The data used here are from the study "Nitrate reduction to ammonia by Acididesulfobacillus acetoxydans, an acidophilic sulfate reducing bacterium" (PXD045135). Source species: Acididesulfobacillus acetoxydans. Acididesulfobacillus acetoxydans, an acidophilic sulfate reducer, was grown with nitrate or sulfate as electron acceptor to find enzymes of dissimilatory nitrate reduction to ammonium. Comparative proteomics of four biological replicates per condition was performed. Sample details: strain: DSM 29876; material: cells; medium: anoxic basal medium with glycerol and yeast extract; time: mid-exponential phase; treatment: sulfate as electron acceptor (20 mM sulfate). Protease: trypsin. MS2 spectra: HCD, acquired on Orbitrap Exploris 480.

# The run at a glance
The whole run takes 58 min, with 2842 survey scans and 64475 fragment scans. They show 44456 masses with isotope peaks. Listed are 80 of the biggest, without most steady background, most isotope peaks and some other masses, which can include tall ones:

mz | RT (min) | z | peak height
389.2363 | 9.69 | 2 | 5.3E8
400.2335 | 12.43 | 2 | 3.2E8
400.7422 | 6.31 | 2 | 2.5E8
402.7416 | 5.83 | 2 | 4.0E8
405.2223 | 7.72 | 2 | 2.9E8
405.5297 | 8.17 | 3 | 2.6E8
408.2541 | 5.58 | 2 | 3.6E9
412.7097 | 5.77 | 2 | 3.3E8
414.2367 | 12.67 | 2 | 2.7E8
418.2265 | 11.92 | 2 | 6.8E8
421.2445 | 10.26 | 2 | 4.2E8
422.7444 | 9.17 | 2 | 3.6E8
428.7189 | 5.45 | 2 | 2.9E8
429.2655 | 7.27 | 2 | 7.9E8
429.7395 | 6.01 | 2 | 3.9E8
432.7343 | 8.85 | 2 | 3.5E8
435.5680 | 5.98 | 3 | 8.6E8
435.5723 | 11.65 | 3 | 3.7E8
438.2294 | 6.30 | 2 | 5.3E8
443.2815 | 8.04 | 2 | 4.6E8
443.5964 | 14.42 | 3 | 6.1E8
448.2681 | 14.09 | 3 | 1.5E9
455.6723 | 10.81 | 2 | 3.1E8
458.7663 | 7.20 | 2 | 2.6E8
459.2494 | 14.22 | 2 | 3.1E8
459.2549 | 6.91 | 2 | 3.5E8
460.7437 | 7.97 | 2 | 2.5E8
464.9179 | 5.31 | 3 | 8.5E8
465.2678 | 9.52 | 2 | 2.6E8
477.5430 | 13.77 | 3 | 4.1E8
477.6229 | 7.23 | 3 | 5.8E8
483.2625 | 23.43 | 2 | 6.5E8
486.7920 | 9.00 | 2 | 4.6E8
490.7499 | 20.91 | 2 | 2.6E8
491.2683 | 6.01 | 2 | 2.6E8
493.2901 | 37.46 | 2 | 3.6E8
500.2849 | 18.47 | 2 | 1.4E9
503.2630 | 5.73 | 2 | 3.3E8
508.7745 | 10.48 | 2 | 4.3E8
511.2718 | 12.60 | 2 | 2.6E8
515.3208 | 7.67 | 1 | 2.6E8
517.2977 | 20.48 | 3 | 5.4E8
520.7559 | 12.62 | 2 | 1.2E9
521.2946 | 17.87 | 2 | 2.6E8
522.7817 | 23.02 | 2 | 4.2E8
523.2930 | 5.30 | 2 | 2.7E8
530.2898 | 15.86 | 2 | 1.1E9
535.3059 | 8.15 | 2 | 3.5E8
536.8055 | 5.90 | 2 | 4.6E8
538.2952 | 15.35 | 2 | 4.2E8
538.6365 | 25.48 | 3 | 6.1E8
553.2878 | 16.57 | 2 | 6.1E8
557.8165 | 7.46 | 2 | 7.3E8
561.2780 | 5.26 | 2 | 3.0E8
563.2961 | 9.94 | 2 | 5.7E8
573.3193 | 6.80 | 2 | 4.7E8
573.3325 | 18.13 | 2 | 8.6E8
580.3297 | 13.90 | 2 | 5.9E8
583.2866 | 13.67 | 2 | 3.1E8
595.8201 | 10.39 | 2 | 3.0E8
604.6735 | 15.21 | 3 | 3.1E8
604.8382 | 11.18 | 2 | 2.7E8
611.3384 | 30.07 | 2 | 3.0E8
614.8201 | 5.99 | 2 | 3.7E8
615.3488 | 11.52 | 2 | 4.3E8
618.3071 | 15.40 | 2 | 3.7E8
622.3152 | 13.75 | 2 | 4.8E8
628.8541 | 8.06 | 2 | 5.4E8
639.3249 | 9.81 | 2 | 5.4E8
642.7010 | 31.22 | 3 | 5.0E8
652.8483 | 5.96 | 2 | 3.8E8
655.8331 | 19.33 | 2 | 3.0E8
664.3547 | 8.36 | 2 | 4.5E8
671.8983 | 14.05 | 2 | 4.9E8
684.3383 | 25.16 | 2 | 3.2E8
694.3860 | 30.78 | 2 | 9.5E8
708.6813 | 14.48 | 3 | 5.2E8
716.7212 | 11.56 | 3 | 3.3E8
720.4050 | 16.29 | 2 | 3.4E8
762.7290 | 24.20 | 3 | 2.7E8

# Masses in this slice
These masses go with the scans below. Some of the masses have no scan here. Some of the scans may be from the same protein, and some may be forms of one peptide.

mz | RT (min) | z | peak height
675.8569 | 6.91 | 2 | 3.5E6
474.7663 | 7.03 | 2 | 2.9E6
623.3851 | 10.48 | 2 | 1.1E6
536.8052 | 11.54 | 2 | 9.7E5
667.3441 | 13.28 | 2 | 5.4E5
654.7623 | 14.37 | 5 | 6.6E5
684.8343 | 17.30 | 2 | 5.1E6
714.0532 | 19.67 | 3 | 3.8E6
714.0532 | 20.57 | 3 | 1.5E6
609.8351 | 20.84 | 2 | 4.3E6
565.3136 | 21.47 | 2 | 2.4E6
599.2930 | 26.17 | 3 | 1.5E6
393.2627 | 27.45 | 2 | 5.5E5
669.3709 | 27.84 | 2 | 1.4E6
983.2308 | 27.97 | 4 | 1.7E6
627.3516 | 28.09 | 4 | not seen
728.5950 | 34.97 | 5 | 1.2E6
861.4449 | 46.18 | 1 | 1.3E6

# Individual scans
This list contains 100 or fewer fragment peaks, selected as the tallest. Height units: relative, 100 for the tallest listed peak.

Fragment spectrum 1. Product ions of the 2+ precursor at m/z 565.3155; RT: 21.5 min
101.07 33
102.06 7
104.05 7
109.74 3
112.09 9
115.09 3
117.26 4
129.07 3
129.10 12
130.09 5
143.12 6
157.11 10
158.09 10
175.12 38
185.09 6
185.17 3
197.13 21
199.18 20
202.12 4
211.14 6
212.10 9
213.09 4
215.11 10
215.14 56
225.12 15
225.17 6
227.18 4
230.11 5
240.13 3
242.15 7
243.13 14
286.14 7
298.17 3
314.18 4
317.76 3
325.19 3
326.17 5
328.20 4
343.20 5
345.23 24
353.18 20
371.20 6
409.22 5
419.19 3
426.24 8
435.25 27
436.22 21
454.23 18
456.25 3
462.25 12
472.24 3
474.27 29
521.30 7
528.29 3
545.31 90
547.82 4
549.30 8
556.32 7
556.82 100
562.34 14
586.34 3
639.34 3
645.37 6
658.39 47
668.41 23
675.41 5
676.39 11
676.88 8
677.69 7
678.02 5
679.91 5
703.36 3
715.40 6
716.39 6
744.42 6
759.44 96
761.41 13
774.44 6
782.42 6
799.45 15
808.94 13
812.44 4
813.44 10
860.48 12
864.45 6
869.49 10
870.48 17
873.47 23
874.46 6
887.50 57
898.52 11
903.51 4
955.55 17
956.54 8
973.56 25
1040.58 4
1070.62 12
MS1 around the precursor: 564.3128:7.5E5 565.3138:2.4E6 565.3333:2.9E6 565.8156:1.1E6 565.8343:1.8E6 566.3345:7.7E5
Candidate peptides: {"ELQTLAEGIR": "high"}
Protein: Antifreeze-like/N-acetylneuraminic acid synthase C-terminal (DEACI_2064, A0A8S0WRA5)
Explained peaks:
m/z 759.44: y7
m/z 545.31: y5
m/z 887.50: y8
m/z 215.14: a2
m/z 658.39: y6
m/z 175.12: y1
m/z 101.07: imm(Q)
m/z 474.27: y4
m/z 435.25: y8-H2O++
m/z 345.23: y3
m/z 353.18: b3-H2O
m/z 454.23: b4-H2O
m/z 225.12: b2-H2O
m/z 243.13: b2
m/z 157.11: y1-H2O
m/z 158.09: y1-NH3
m/z 869.49: y8-H2O
m/z 112.09: imm(R-NH3)
m/z 212.10: QT-H2O internal
m/z 242.15: LQ internal
m/z 102.06: a1
m/z 371.20: b3
m/z 343.20: a3
m/z 230.11: QT internal
m/z 472.24: b4
Probable co-eluting peptide: RLVGLEMVGR [z=2] - y4 462.25, b6 668.41, b7 799.45, y8 860.48, b8 898.52, b9 955.55, y9 973.56

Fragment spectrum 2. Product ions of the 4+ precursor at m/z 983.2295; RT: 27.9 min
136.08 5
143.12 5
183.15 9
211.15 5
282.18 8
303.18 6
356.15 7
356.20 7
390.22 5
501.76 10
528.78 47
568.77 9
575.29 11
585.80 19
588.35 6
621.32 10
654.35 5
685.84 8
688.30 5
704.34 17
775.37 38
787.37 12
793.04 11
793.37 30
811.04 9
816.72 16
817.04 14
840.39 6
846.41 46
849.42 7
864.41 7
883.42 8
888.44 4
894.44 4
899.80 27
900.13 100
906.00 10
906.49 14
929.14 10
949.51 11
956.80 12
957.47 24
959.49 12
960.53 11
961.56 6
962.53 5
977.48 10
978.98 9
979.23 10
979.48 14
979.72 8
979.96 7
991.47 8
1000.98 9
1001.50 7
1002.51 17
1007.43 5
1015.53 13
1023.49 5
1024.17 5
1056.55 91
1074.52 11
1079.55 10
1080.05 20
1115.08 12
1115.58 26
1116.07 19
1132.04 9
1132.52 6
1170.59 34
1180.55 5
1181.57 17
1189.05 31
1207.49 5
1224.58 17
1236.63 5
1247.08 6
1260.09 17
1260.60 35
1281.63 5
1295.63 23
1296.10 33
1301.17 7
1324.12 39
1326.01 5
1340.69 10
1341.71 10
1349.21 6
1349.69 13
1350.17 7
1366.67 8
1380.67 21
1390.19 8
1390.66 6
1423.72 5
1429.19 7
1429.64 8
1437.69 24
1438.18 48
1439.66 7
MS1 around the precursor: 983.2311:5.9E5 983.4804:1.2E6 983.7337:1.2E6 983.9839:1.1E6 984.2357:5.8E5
Candidate peptides: {"ARLPSESFNPAAEGNRSESFNDAAAGLNPLAAENASAGR": "high"}
Protein: Antifreeze-like/N-acetylneuraminic acid synthase C-terminal (DEACI_2064, A0A8S0WRA5)
Explained peaks:
m/z 1056.55: y11
m/z 1438.18: b28++ 13C
m/z 528.78: y11++
m/z 846.41: y9
m/z 1324.12: b26++
m/z 775.37: y8
m/z 1260.60: b24++ 13C
m/z 1170.59: b11
m/z 1189.05: b22++
m/z 793.37: b22+++ 13C
m/z 957.47: b18++
m/z 1437.69: b28++
m/z 1295.63: b25++
m/z 1380.67: b27++
m/z 585.80: b11++
m/z 1260.09: b24++
m/z 704.34: y7
m/z 1224.58: b23++
m/z 1002.51: b9
m/z 816.72: b23+++
m/z 979.48: p-NH3++++ 13C2
m/z 959.49: y10
m/z 1074.52: b20++
m/z 575.29: y6
m/z 793.04: b22+++
m/z 1341.71: y14 13C
m/z 621.32: b12++
m/z 501.76: b9++
m/z 1340.69: y14
m/z 979.23: p-NH3++++ 13C
m/z 978.98: p-NH3++++
m/z 183.15: LP-CO internal
m/z 1000.98: b19++
m/z 883.42: y19-NH3++
m/z 685.84: b13++
m/z 979.72: p-NH3++++ 13C3
m/z 282.18: PLA internal
m/z 356.20: AGLN internal
m/z 1429.19: b28-NH3++
m/z 849.42: b16++
m/z 840.39: b24+++
m/z 303.18: y3
m/z 1180.55: b22-NH3++
m/z 390.22: y4
m/z 211.15: LP internal
m/z 654.35: b6
m/z 888.44: b8

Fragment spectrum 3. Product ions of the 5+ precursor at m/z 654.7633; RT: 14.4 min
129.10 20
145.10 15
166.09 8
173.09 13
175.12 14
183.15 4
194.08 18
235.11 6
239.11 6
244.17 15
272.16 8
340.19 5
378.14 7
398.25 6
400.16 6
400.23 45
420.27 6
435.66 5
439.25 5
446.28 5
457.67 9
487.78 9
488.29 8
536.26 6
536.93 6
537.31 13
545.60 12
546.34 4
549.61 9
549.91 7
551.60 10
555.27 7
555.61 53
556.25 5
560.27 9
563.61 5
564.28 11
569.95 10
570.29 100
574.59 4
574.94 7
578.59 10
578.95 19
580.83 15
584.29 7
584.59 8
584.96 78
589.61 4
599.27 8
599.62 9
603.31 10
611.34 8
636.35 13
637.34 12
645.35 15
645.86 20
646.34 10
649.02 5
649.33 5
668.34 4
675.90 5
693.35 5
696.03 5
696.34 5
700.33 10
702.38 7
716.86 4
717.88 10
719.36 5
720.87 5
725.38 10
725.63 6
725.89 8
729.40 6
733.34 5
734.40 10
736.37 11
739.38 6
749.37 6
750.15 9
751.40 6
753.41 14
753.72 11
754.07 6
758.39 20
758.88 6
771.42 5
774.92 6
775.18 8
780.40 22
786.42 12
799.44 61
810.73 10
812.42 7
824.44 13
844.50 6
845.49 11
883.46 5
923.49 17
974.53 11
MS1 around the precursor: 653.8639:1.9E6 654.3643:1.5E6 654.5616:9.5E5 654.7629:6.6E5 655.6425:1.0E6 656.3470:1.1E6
Candidate peptides: {"TAVVSHQTVPKNESGSPAKPLEVIPVDQRGK at M+1": "fairly high"}
Protein: Stage 0 sporulation protein A homolog (DEACI_0141, A0A8S0Y1J3)
Explained peaks:
m/z 799.44: y7
m/z 400.23: y7++
m/z 129.10: y1-H2O
m/z 923.49: b9
m/z 244.17: a3
m/z 145.10: a2
m/z 753.41: b22+++
m/z 173.09: b2
m/z 824.44: b8
m/z 786.42: b23+++
m/z 603.31: y5
m/z 272.16: b3
m/z 488.29: y4
m/z 702.38: y6
m/z 340.19: PLE internal
m/z 675.90: y12++

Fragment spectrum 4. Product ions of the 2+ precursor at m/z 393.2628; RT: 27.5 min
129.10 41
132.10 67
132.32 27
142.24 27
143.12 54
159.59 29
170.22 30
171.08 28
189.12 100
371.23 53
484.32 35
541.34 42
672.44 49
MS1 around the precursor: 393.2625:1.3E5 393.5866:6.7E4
Candidate peptides: {"LKEILGL": "high"}
Protein: Stage 0 sporulation protein A homolog (DEACI_0141, A0A8S0Y1J3)
Explained peaks:
m/z 189.12: y2
m/z 132.10: y1
m/z 371.23: b3
m/z 672.44: y6
m/z 484.32: b4

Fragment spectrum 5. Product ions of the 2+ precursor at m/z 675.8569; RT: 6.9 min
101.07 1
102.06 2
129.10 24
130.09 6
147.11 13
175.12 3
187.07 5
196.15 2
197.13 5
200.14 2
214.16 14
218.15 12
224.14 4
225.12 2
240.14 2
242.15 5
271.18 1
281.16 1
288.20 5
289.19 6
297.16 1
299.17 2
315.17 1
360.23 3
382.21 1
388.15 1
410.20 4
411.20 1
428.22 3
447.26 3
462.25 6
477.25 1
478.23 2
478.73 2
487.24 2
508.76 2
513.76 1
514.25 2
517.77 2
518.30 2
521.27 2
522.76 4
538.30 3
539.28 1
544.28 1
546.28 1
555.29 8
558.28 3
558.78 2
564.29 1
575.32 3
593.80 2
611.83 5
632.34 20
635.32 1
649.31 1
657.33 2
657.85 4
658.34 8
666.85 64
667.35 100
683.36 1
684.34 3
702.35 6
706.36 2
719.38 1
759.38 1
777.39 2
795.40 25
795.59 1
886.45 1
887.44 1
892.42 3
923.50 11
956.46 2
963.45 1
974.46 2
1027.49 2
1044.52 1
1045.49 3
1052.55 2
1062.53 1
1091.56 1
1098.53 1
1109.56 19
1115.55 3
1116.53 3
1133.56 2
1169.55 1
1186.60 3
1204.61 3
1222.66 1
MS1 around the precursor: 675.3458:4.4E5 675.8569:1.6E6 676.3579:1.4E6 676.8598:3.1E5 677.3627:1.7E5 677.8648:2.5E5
Candidate peptides: {"QLGEKYGGASAAAK": "high"}
Protein: Undecaprenyldiphospho-muramoylpentapeptide beta-N-acetylglucosaminyltransferase (DEACI_0885, A0A8S0VVY9)
Explained peaks:
m/z 667.35: p-NH3++
m/z 666.85: p-H2O++
m/z 795.40: y9
m/z 129.10: y1-H2O
m/z 632.34: y8
m/z 1109.56: y12
m/z 214.16: a2
m/z 147.11: y1
m/z 218.15: y2
m/z 923.50: y10
m/z 555.29: y12++
m/z 702.35: b6-NH3
m/z 462.25: y10++
m/z 130.09: y1-NH3
m/z 289.19: y3
m/z 611.83: y13++
m/z 187.07: GE internal
m/z 242.15: b2
m/z 224.14: b2-H2O
m/z 410.20: b4-H2O
m/z 522.76: b11-H2O++
m/z 447.26: y5
m/z 1116.53: b12-NH3
m/z 1045.49: b11-NH3
m/z 1115.55: b12-H2O
m/z 1186.60: b13-H2O
m/z 1204.61: b13
m/z 538.30: b5-H2O
m/z 360.23: y4
m/z 575.32: y7
m/z 428.22: b4
m/z 200.14: y2-H2O
m/z 102.06: imm(E)
m/z 225.12: b2-NH3
m/z 1052.55: y11
m/z 1133.56: b12
m/z 487.24: b10-H2O++
m/z 777.39: y9-H2O
m/z 974.46: b10-NH3
m/z 558.78: b12-NH3++
m/z 518.30: y6
m/z 299.17: b3
m/z 478.23: GEKY internal
m/z 517.77: y11-H2O++
m/z 593.80: b13-H2O++
m/z 539.28: b5-NH3
m/z 1044.52: b11-H2O
m/z 101.07: a1
m/z 1222.66: y13
m/z 271.18: a3
m/z 281.16: b3-H2O
m/z 719.38: b6
m/z 297.16: GEK-H2O internal
m/z 759.38: b7-NH3
m/z 886.45: b9-H2O
m/z 315.17: GEK internal
m/z 546.28: y12-H2O++
m/z 1062.53: b11
m/z 1091.56: y12-H2O
m/z 887.44: b9-NH3

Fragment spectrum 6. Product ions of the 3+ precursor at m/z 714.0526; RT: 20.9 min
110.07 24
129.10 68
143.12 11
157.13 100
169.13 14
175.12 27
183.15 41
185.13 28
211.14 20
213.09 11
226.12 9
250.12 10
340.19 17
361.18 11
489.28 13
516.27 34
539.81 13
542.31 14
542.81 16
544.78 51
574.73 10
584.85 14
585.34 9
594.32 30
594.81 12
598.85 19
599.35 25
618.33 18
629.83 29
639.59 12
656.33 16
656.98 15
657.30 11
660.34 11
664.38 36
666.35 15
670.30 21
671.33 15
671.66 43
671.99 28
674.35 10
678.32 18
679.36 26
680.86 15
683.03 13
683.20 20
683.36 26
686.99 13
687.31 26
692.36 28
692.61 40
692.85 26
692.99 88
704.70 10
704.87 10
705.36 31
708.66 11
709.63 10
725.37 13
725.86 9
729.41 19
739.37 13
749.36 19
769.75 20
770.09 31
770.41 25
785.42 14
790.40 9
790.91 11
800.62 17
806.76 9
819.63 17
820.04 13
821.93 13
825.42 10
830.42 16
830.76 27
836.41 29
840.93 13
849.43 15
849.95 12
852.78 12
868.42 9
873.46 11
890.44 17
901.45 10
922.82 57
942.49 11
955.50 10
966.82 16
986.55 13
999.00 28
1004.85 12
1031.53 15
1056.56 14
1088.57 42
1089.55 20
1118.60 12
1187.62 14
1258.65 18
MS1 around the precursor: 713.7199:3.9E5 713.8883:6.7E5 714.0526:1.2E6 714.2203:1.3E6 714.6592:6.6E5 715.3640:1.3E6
Candidate peptides: {"AIFGADRVNSGQIFFGGKQK": "fairly high"}
Protein: ABC transporter (DEACI_2056, A0A8S0X561)
Explained peaks:
m/z 157.13: a2
m/z 129.10: y1-H2O
m/z 544.78: b11++
m/z 1088.57: b11
m/z 664.38: y6
m/z 516.27: b10++
m/z 185.13: b2
m/z 1031.53: b10
m/z 840.93: b16++

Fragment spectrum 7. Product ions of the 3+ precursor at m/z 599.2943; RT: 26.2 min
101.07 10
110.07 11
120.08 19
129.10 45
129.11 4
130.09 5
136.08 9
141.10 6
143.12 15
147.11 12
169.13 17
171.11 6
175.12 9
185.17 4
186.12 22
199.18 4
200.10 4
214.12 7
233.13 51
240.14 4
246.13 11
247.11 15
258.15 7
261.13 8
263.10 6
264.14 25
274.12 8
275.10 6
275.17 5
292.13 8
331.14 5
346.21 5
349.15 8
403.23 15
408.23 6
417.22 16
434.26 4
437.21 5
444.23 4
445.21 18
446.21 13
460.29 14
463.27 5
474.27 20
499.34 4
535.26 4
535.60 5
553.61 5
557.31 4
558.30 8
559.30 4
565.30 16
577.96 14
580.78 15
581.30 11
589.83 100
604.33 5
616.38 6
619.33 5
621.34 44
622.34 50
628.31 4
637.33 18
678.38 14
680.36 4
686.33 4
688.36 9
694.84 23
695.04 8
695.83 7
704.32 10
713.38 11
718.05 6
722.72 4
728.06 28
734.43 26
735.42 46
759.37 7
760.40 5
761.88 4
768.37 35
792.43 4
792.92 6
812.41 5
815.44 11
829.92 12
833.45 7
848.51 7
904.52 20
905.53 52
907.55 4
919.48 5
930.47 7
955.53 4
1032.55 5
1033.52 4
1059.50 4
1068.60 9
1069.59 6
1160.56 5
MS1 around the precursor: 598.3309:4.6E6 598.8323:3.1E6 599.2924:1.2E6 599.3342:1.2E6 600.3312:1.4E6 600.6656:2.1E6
Candidate peptides: {"M[Oxidation]IFDLTEDHIMMRK": "high"}
Protein: Acyl-CoA dehydrogenase (DEACI_1119, A0A8S0XAY4)
Explained peaks:
m/z 233.13: a2
m/z 129.10: y1-H2O
m/z 768.37: y12++
m/z 694.84: y11++
m/z 120.08: imm(F)
m/z 637.33: y10++
m/z 565.30: y4
m/z 580.78: y9++
m/z 577.96: p-CH4SO+++
m/z 678.38: y5
m/z 147.11: y1
m/z 110.07: imm(H)
m/z 815.44: y6
m/z 261.13: b2
m/z 759.37: y12-H2O++
m/z 930.47: y7
m/z 408.23: y6++
m/z 1160.56: y9
m/z 130.09: y1-NH3
m/z 129.11: imm(R)
m/z 1059.50: y8
m/z 686.33: y11-NH3++
m/z 434.26: y3
Probable co-eluting peptide: QYGLIFAGAQK [z=2] - y2 275.17, b2 292.13, b3 349.15, y4 403.23, y5 474.27, y6 621.34, y7 734.43

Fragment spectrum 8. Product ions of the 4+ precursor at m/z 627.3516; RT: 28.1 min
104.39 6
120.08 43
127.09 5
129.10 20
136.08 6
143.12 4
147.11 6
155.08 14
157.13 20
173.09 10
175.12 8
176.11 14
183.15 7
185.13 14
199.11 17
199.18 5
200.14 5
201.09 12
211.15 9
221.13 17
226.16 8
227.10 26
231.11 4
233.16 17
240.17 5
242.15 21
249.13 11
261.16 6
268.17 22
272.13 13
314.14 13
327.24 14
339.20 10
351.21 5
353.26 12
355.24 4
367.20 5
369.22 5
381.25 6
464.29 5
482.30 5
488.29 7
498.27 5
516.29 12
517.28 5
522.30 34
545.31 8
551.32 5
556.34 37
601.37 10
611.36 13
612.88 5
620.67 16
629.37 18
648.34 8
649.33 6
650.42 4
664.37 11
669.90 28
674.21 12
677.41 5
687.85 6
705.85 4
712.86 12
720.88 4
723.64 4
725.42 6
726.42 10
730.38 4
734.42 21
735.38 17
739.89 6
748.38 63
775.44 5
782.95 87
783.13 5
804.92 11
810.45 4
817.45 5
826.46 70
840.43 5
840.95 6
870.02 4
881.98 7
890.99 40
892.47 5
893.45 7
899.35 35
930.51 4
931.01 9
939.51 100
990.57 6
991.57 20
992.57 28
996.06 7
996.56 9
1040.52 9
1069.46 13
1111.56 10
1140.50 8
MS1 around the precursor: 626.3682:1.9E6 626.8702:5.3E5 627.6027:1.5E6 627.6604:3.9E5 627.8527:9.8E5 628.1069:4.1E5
Candidate peptides: {"FTGPLLPESPENLPAREELKLR": "high"}
Protein: Undecaprenyldiphospho-muramoylpentapeptide beta-N-acetylglucosaminyltransferase (DEACI_0885, A0A8S0VVY9)
Explained peaks:
m/z 939.51: y16++
m/z 782.95: y13++
m/z 826.46: y14++
m/z 120.08: imm(F)
m/z 890.99: y15++
m/z 556.34: y9++
m/z 522.30: y13+++
m/z 669.90: y11++
m/z 227.10: PE internal
m/z 268.17: GPL internal
m/z 734.42: y12++
m/z 629.37: b6
m/z 221.13: a2
m/z 199.11: PE-CO internal
m/z 155.08: GP internal
m/z 611.36: b6-H2O
m/z 314.14: PES internal
m/z 516.29: b5
m/z 664.37: y17+++
m/z 249.13: b2
m/z 726.42: b7
m/z 601.37: a6
m/z 931.01: y16-NH3++
m/z 996.56: y17++ 13C
m/z 211.15: PL internal
m/z 175.12: y1
m/z 183.15: PL-CO internal
m/z 488.29: a5
m/z 996.06: y17++
m/z 881.98: y15-H2O++
m/z 725.42: y12-H2O++
m/z 381.25: GPLL internal
m/z 551.32: y14+++
m/z 817.45: y14-H2O++
m/z 369.22: TGPL internal
m/z 200.14: y3-NH3++
m/z 127.09: GP-CO internal
m/z 612.88: y10++
m/z 498.27: b5-H2O
m/z 930.51: y16-H2O++
m/z 231.11: b2-H2O

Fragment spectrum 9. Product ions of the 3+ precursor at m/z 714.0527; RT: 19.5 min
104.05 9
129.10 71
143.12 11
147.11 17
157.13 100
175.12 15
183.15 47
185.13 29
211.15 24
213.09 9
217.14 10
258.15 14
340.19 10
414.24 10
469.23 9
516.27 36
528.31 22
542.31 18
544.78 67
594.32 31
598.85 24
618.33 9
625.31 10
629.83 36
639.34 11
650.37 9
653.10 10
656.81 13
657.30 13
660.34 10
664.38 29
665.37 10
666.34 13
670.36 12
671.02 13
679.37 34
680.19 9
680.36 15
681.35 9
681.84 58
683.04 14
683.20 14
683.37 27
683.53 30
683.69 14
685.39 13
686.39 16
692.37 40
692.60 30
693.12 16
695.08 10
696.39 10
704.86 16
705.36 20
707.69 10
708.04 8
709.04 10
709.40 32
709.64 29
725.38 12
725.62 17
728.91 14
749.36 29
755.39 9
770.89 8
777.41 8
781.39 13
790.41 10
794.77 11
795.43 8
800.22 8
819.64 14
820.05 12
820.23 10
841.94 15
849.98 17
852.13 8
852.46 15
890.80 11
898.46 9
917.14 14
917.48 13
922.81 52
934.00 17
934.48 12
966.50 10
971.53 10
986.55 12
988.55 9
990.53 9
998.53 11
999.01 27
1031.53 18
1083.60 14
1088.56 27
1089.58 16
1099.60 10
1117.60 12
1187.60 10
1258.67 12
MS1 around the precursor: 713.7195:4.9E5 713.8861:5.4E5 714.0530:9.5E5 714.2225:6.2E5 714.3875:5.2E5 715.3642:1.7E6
The same precursor as scan 6. Recurring here: that scan's b2, b10, b10++, b11, b11++ and y6.
Candidate peptides: {"AIFGADRVNSGQIFFGGKQK": "fairly high"}
Protein: ABC transporter (DEACI_2056, A0A8S0X561)
Explained peaks:
m/z 157.13: a2
m/z 129.10: y1-H2O
m/z 544.78: b11++
m/z 516.27: b10++
m/z 185.13: b2
m/z 664.38: y6
m/z 1088.56: b11
m/z 1031.53: b10
m/z 147.11: y1
m/z 258.15: y2-NH3
m/z 696.39: y13-H2O++

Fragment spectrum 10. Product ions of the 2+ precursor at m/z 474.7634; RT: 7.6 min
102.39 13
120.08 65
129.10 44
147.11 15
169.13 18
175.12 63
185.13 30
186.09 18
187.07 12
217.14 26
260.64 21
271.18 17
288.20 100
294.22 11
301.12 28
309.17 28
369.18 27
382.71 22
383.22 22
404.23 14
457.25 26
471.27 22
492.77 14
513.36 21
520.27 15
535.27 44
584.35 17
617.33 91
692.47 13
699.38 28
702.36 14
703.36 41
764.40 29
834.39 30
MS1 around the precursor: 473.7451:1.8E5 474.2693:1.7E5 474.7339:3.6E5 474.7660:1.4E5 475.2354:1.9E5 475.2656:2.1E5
Candidate peptides: {"ALFPHHAR": "high"}
Protein: ABC transporter, TroCD-like (DEACI_2648, A0A8S0XXY0)
Explained peaks:
m/z 617.33: y5
m/z 120.08: imm(F)
m/z 175.12: y1
m/z 185.13: b2
m/z 764.40: y6
m/z 309.17: y5++
m/z 382.71: y6++
m/z 383.22: y3
m/z 260.64: y4++
m/z 520.27: y4

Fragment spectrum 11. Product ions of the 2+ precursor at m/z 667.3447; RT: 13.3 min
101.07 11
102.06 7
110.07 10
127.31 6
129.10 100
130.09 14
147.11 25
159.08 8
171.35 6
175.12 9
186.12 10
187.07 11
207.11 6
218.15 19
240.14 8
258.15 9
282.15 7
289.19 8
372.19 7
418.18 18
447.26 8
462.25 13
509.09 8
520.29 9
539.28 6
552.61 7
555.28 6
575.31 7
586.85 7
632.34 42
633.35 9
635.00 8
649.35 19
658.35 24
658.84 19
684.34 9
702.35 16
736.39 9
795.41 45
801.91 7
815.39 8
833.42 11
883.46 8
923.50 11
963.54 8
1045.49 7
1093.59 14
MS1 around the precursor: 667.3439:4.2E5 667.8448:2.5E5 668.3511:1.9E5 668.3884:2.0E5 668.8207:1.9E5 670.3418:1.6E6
Against scan 5, the neutral mass is about 17.02 Da lighter. The peaks in common include that scan's y3, y5, y7, y8, y9, y10, y10++ and y12++. Shifted by that mass: scan 5's b3 to 282.15, b6 to 702.35, b11 to 1045.49.
Candidate peptides: {"[Gln->pyro-Glu]-QLGEKYGGASAAAK": "high"}
Protein: Undecaprenyldiphospho-muramoylpentapeptide beta-N-acetylglucosaminyltransferase (DEACI_0885, A0A8S0VVY9)
Explained peaks:
m/z 129.10: y1-H2O
m/z 795.41: y9
m/z 632.34: y8
m/z 147.11: y1
m/z 658.35: p-H2O++
m/z 658.84: p-NH3++
m/z 218.15: y2
m/z 702.35: b6
m/z 130.09: y1-NH3
m/z 462.25: y10++
m/z 923.50: y10
m/z 101.07: imm(Q)
m/z 187.07: GE internal
m/z 258.15: EK internal
m/z 684.34: b6-H2O
m/z 240.14: EK-H2O internal
m/z 289.19: y3
m/z 159.08: AS internal
m/z 447.26: y5
m/z 575.31: y7
m/z 282.15: b3
m/z 102.06: imm(E)
m/z 1045.49: b11
m/z 207.11: b2-H2O
m/z 555.28: y12++
m/z 539.28: b5

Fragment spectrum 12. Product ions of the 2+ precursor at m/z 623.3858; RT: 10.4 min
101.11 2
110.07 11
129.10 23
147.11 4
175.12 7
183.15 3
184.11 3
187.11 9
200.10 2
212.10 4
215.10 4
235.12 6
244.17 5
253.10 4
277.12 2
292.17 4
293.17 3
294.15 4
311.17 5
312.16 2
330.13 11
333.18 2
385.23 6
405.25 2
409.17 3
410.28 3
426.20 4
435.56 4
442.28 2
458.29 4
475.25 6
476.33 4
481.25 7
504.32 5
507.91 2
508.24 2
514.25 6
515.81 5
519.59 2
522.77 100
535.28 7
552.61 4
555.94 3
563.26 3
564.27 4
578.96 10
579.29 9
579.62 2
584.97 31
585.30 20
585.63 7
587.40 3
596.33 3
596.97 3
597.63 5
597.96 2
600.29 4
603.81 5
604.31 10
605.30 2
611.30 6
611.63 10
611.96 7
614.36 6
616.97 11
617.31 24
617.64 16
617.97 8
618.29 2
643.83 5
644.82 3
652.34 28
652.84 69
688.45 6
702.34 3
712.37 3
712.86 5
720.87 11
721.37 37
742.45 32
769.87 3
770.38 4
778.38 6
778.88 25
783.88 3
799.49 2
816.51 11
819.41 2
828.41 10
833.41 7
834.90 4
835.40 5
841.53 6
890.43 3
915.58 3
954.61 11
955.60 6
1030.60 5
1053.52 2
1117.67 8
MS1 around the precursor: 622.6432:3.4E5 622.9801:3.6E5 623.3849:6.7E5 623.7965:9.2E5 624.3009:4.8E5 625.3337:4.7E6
Candidate peptides: {"KYLVPLAKGEK": "fairly high"}
Protein: Acyl-CoA dehydrogenase (DEACI_1119, A0A8S0XAY4)
Explained peaks:
m/z 742.45: y7
m/z 129.10: y1-H2O
m/z 954.61: y9
m/z 1117.67: y10
m/z 841.53: y8
m/z 504.32: b4
m/z 476.33: a4
m/z 147.11: y1
m/z 292.17: b2
m/z 333.18: y3
m/z 405.25: b3
m/z 101.11: a1

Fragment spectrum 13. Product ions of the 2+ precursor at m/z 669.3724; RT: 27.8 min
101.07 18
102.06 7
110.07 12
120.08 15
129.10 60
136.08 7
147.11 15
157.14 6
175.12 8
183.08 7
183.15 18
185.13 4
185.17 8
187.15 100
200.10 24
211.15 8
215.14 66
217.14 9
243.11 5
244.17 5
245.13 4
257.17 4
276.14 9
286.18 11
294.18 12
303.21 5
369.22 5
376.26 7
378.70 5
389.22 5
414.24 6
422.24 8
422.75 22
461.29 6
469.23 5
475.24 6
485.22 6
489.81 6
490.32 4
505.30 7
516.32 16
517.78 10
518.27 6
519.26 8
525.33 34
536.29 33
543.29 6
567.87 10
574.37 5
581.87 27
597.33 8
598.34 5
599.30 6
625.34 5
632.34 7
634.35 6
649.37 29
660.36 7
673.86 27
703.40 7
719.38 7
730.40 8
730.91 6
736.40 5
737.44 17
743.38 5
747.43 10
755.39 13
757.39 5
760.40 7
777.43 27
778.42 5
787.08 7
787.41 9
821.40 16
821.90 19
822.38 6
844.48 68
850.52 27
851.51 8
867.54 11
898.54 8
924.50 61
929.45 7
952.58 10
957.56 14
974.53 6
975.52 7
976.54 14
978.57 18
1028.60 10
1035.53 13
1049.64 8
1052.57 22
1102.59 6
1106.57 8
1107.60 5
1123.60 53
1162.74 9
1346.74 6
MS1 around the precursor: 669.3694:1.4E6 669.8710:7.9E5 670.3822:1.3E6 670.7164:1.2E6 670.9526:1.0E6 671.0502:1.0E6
Candidate peptides: {"TLAQFQINQFK": "high"}
Protein: Acyl-CoA dehydrogenase (DEACI_1119, A0A8S0XAY4)
Explained peaks:
m/z 187.15: a2
m/z 215.14: b2
m/z 924.50: y7
m/z 129.10: y1-H2O
m/z 1123.60: y9
m/z 536.29: y4
m/z 649.37: y5
m/z 777.43: y6
m/z 1052.57: y8
m/z 101.07: imm(Q)
m/z 120.08: imm(F)
m/z 147.11: y1
m/z 1035.53: y8-NH3
m/z 294.18: y2
m/z 286.18: b3
m/z 422.24: y3
m/z 519.26: y4-NH3
m/z 1106.57: y9-NH3
m/z 632.34: y5-NH3
m/z 660.36: p-H2O++
m/z 760.40: y6-NH3
m/z 414.24: b4
m/z 543.29: b5-H2O
m/z 518.27: y8-NH3++
m/z 475.24: AQFQ internal
m/z 389.22: y6++

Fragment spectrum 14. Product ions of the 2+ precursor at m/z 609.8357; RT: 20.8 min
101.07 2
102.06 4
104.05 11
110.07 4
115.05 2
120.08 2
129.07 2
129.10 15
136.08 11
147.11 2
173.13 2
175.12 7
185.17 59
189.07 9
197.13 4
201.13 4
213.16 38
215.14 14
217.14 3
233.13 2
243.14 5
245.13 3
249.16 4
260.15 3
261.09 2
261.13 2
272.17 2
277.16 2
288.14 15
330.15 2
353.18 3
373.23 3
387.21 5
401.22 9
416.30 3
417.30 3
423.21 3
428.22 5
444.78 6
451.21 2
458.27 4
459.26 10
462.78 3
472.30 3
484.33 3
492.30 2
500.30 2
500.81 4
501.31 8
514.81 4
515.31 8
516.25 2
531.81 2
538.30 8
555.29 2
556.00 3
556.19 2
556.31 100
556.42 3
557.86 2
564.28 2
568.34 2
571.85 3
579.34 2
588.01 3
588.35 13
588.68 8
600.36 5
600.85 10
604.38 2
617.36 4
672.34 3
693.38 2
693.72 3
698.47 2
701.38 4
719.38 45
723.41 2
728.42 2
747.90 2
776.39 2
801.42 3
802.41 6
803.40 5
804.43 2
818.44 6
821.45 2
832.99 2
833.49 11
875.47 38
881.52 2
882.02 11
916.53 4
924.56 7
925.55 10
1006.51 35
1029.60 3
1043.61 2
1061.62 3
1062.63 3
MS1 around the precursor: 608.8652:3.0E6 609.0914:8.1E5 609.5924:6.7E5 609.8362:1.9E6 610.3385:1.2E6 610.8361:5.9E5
Candidate peptides: {"VIMGVYPPSAGK": "high"}
Protein: ABC transporter (DEACI_2398, A0A8S0X5K1)
Explained peaks:
m/z 556.31: y6
m/z 185.17: a2
m/z 719.38: y7
m/z 875.47: y9
m/z 213.16: b2
m/z 1006.51: y10
m/z 129.10: y1-H2O
m/z 288.14: MGV internal
m/z 104.05: imm(M)
m/z 136.08: imm(Y)
m/z 459.26: y5
m/z 189.07: MG internal
m/z 401.22: b4
m/z 538.30: y6-H2O
m/z 818.44: y8
m/z 217.14: IM-CO internal
m/z 801.42: y8-NH3
m/z 353.18: PPSA internal
m/z 245.13: IM internal
m/z 261.13: YP internal
m/z 500.30: b5
m/z 129.07: AG internal
m/z 147.11: y1
m/z 101.07: AG-CO internal

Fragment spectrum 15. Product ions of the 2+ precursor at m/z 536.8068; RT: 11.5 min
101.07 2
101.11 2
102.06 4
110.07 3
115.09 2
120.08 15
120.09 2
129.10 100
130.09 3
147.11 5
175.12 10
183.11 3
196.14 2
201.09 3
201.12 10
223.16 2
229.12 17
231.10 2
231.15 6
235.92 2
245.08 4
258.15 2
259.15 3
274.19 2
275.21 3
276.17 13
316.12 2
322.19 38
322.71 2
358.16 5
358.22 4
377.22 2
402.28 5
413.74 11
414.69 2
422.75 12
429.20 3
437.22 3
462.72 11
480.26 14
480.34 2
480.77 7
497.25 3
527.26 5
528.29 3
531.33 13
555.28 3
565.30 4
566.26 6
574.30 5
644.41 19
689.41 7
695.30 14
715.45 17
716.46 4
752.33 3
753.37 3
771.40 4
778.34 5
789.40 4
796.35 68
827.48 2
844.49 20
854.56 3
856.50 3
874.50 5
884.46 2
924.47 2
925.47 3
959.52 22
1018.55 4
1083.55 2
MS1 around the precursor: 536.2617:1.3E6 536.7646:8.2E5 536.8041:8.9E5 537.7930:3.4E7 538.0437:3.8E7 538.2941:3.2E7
Candidate peptides: {"LDEALEKVR": "high"}
Protein: Stage 0 sporulation protein A homolog (DEACI_0141, A0A8S0Y1J3)
Explained peaks:
m/z 959.52: y8
m/z 844.49: y7
m/z 644.41: y5
m/z 229.12: b2
m/z 715.45: y6
m/z 480.26: y8++
m/z 531.33: y4
m/z 422.75: y7++
m/z 413.74: y7-H2O++
m/z 175.12: y1
m/z 201.12: a2
m/z 358.16: b3
m/z 402.28: y3
m/z 358.22: y6++
m/z 102.06: imm(E)
m/z 429.20: b4
m/z 528.29: p-NH3++
m/z 827.48: y7-NH3
m/z 274.19: y2
m/z 316.12: DEA internal
m/z 101.11: imm(K)
m/z 322.71: y5++

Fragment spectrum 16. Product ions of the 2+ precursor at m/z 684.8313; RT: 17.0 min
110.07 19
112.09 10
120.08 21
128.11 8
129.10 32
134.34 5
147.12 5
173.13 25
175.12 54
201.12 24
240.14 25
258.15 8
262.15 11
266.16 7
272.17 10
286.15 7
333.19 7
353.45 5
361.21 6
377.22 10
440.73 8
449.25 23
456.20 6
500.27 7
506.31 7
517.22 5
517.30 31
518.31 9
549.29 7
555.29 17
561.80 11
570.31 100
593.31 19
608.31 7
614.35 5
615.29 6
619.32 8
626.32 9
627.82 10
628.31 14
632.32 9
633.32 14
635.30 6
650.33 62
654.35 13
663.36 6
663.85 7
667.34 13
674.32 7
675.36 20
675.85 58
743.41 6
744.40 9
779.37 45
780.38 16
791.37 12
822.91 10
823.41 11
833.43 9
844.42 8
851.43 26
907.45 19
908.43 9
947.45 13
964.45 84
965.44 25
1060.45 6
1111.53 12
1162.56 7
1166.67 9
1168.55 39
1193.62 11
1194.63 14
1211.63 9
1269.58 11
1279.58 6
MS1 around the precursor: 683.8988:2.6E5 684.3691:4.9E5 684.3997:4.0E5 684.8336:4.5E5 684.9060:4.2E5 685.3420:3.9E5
Candidate peptides: {"VTGFGQEGPYASR": "high"}
Protein: CaiB/baiF CoA-transferase protein C7orf10 homolog (DEACI_1916, A0A8S0WFQ5)
Explained peaks:
m/z 964.45: y9
m/z 650.33: y6
m/z 175.12: y1
m/z 779.37: y7
m/z 1168.55: y11
m/z 240.14: b3-H2O
m/z 173.13: a2
m/z 201.12: b2
m/z 120.08: imm(F)
m/z 593.31: y5
m/z 1111.53: y10
m/z 262.15: y2
m/z 1269.58: y12
m/z 112.09: imm(R-NH3)
m/z 632.32: y6-H2O
m/z 258.15: b3
m/z 333.19: y3
m/z 635.30: y12++

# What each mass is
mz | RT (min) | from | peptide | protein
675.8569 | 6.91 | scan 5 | QLGEKYGGASAAAK | Undecaprenyldiphospho-muramoylpentapeptide beta-N-acetylglucosaminyltransferase (A0A8S0VVY9)
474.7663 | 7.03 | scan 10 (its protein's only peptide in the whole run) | ALFPHHAR | ABC transporter, TroCD-like (A0A8S0XXY0) (rests on one peptide)
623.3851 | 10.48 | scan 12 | KYLVPLAKGEK | Acyl-CoA dehydrogenase (A0A8S0XAY4)
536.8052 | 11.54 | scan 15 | LDEALEKVR | Stage 0 sporulation protein A homolog (A0A8S0Y1J3)
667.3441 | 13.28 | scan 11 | [Gln->pyro-Glu]-QLGEKYGGASAAAK | Undecaprenyldiphospho-muramoylpentapeptide beta-N-acetylglucosaminyltransferase (A0A8S0VVY9)
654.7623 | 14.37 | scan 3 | TAVVSHQTVPKNESGSPAKPLEVIPVDQRGK at M+1 | Stage 0 sporulation protein A homolog (A0A8S0Y1J3)
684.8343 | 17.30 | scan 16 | VTGFGQEGPYASR | CaiB/baiF CoA-transferase protein C7orf10 homolog (A0A8S0WFQ5)
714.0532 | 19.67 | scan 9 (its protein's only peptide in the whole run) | AIFGADRVNSGQIFFGGKQK | ABC transporter (A0A8S0X561) (rests on one peptide)
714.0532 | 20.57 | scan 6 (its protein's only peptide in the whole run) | AIFGADRVNSGQIFFGGKQK | ABC transporter (A0A8S0X561) (rests on one peptide)
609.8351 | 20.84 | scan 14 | VIMGVYPPSAGK | ABC transporter (A0A8S0X5K1)
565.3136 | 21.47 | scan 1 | ELQTLAEGIR | Antifreeze-like/N-acetylneuraminic acid synthase C-terminal (A0A8S0WRA5)
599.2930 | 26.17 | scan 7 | M[Oxidation]IFDLTEDHIMMRK | Acyl-CoA dehydrogenase (A0A8S0XAY4)
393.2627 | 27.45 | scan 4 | LKEILGL | Stage 0 sporulation protein A homolog (A0A8S0Y1J3)
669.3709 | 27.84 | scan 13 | TLAQFQINQFK | Acyl-CoA dehydrogenase (A0A8S0XAY4)
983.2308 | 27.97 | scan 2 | ARLPSESFNPAAEGNRSESFNDAAAGLNPLAAENASAGR | Antifreeze-like/N-acetylneuraminic acid synthase C-terminal (A0A8S0WRA5)
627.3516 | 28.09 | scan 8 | FTGPLLPESPENLPAREELKLR | Undecaprenyldiphospho-muramoylpentapeptide beta-N-acetylglucosaminyltransferase (A0A8S0VVY9)
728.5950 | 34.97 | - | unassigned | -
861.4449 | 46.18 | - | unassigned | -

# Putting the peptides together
- Scans 1 and 2: 2 peptides of Antifreeze-like/N-acetylneuraminic acid synthase C-terminal (DEACI_2064, A0A8S0WRA5). These scans cover residues 62-100 and 333-342 of its 426 residues.
- Scans 3, 4 and 15: 3 peptides of Stage 0 sporulation protein A homolog (DEACI_0141, A0A8S0Y1J3). These scans cover residues 110-118, 123-153 and 246-252 of its 252 residues.
- Scans 5, 8 and 11: 2 peptides of Undecaprenyldiphospho-muramoylpentapeptide beta-N-acetylglucosaminyltransferase (DEACI_0885, A0A8S0VVY9). These scans cover residues 190-211 and 368-381 of its 396 residues.
- Scans 7, 12 and 13: 3 peptides of Acyl-CoA dehydrogenase (DEACI_1119, A0A8S0XAY4). These scans cover residues 1-14, 109-119 and 274-284 of its 380 residues.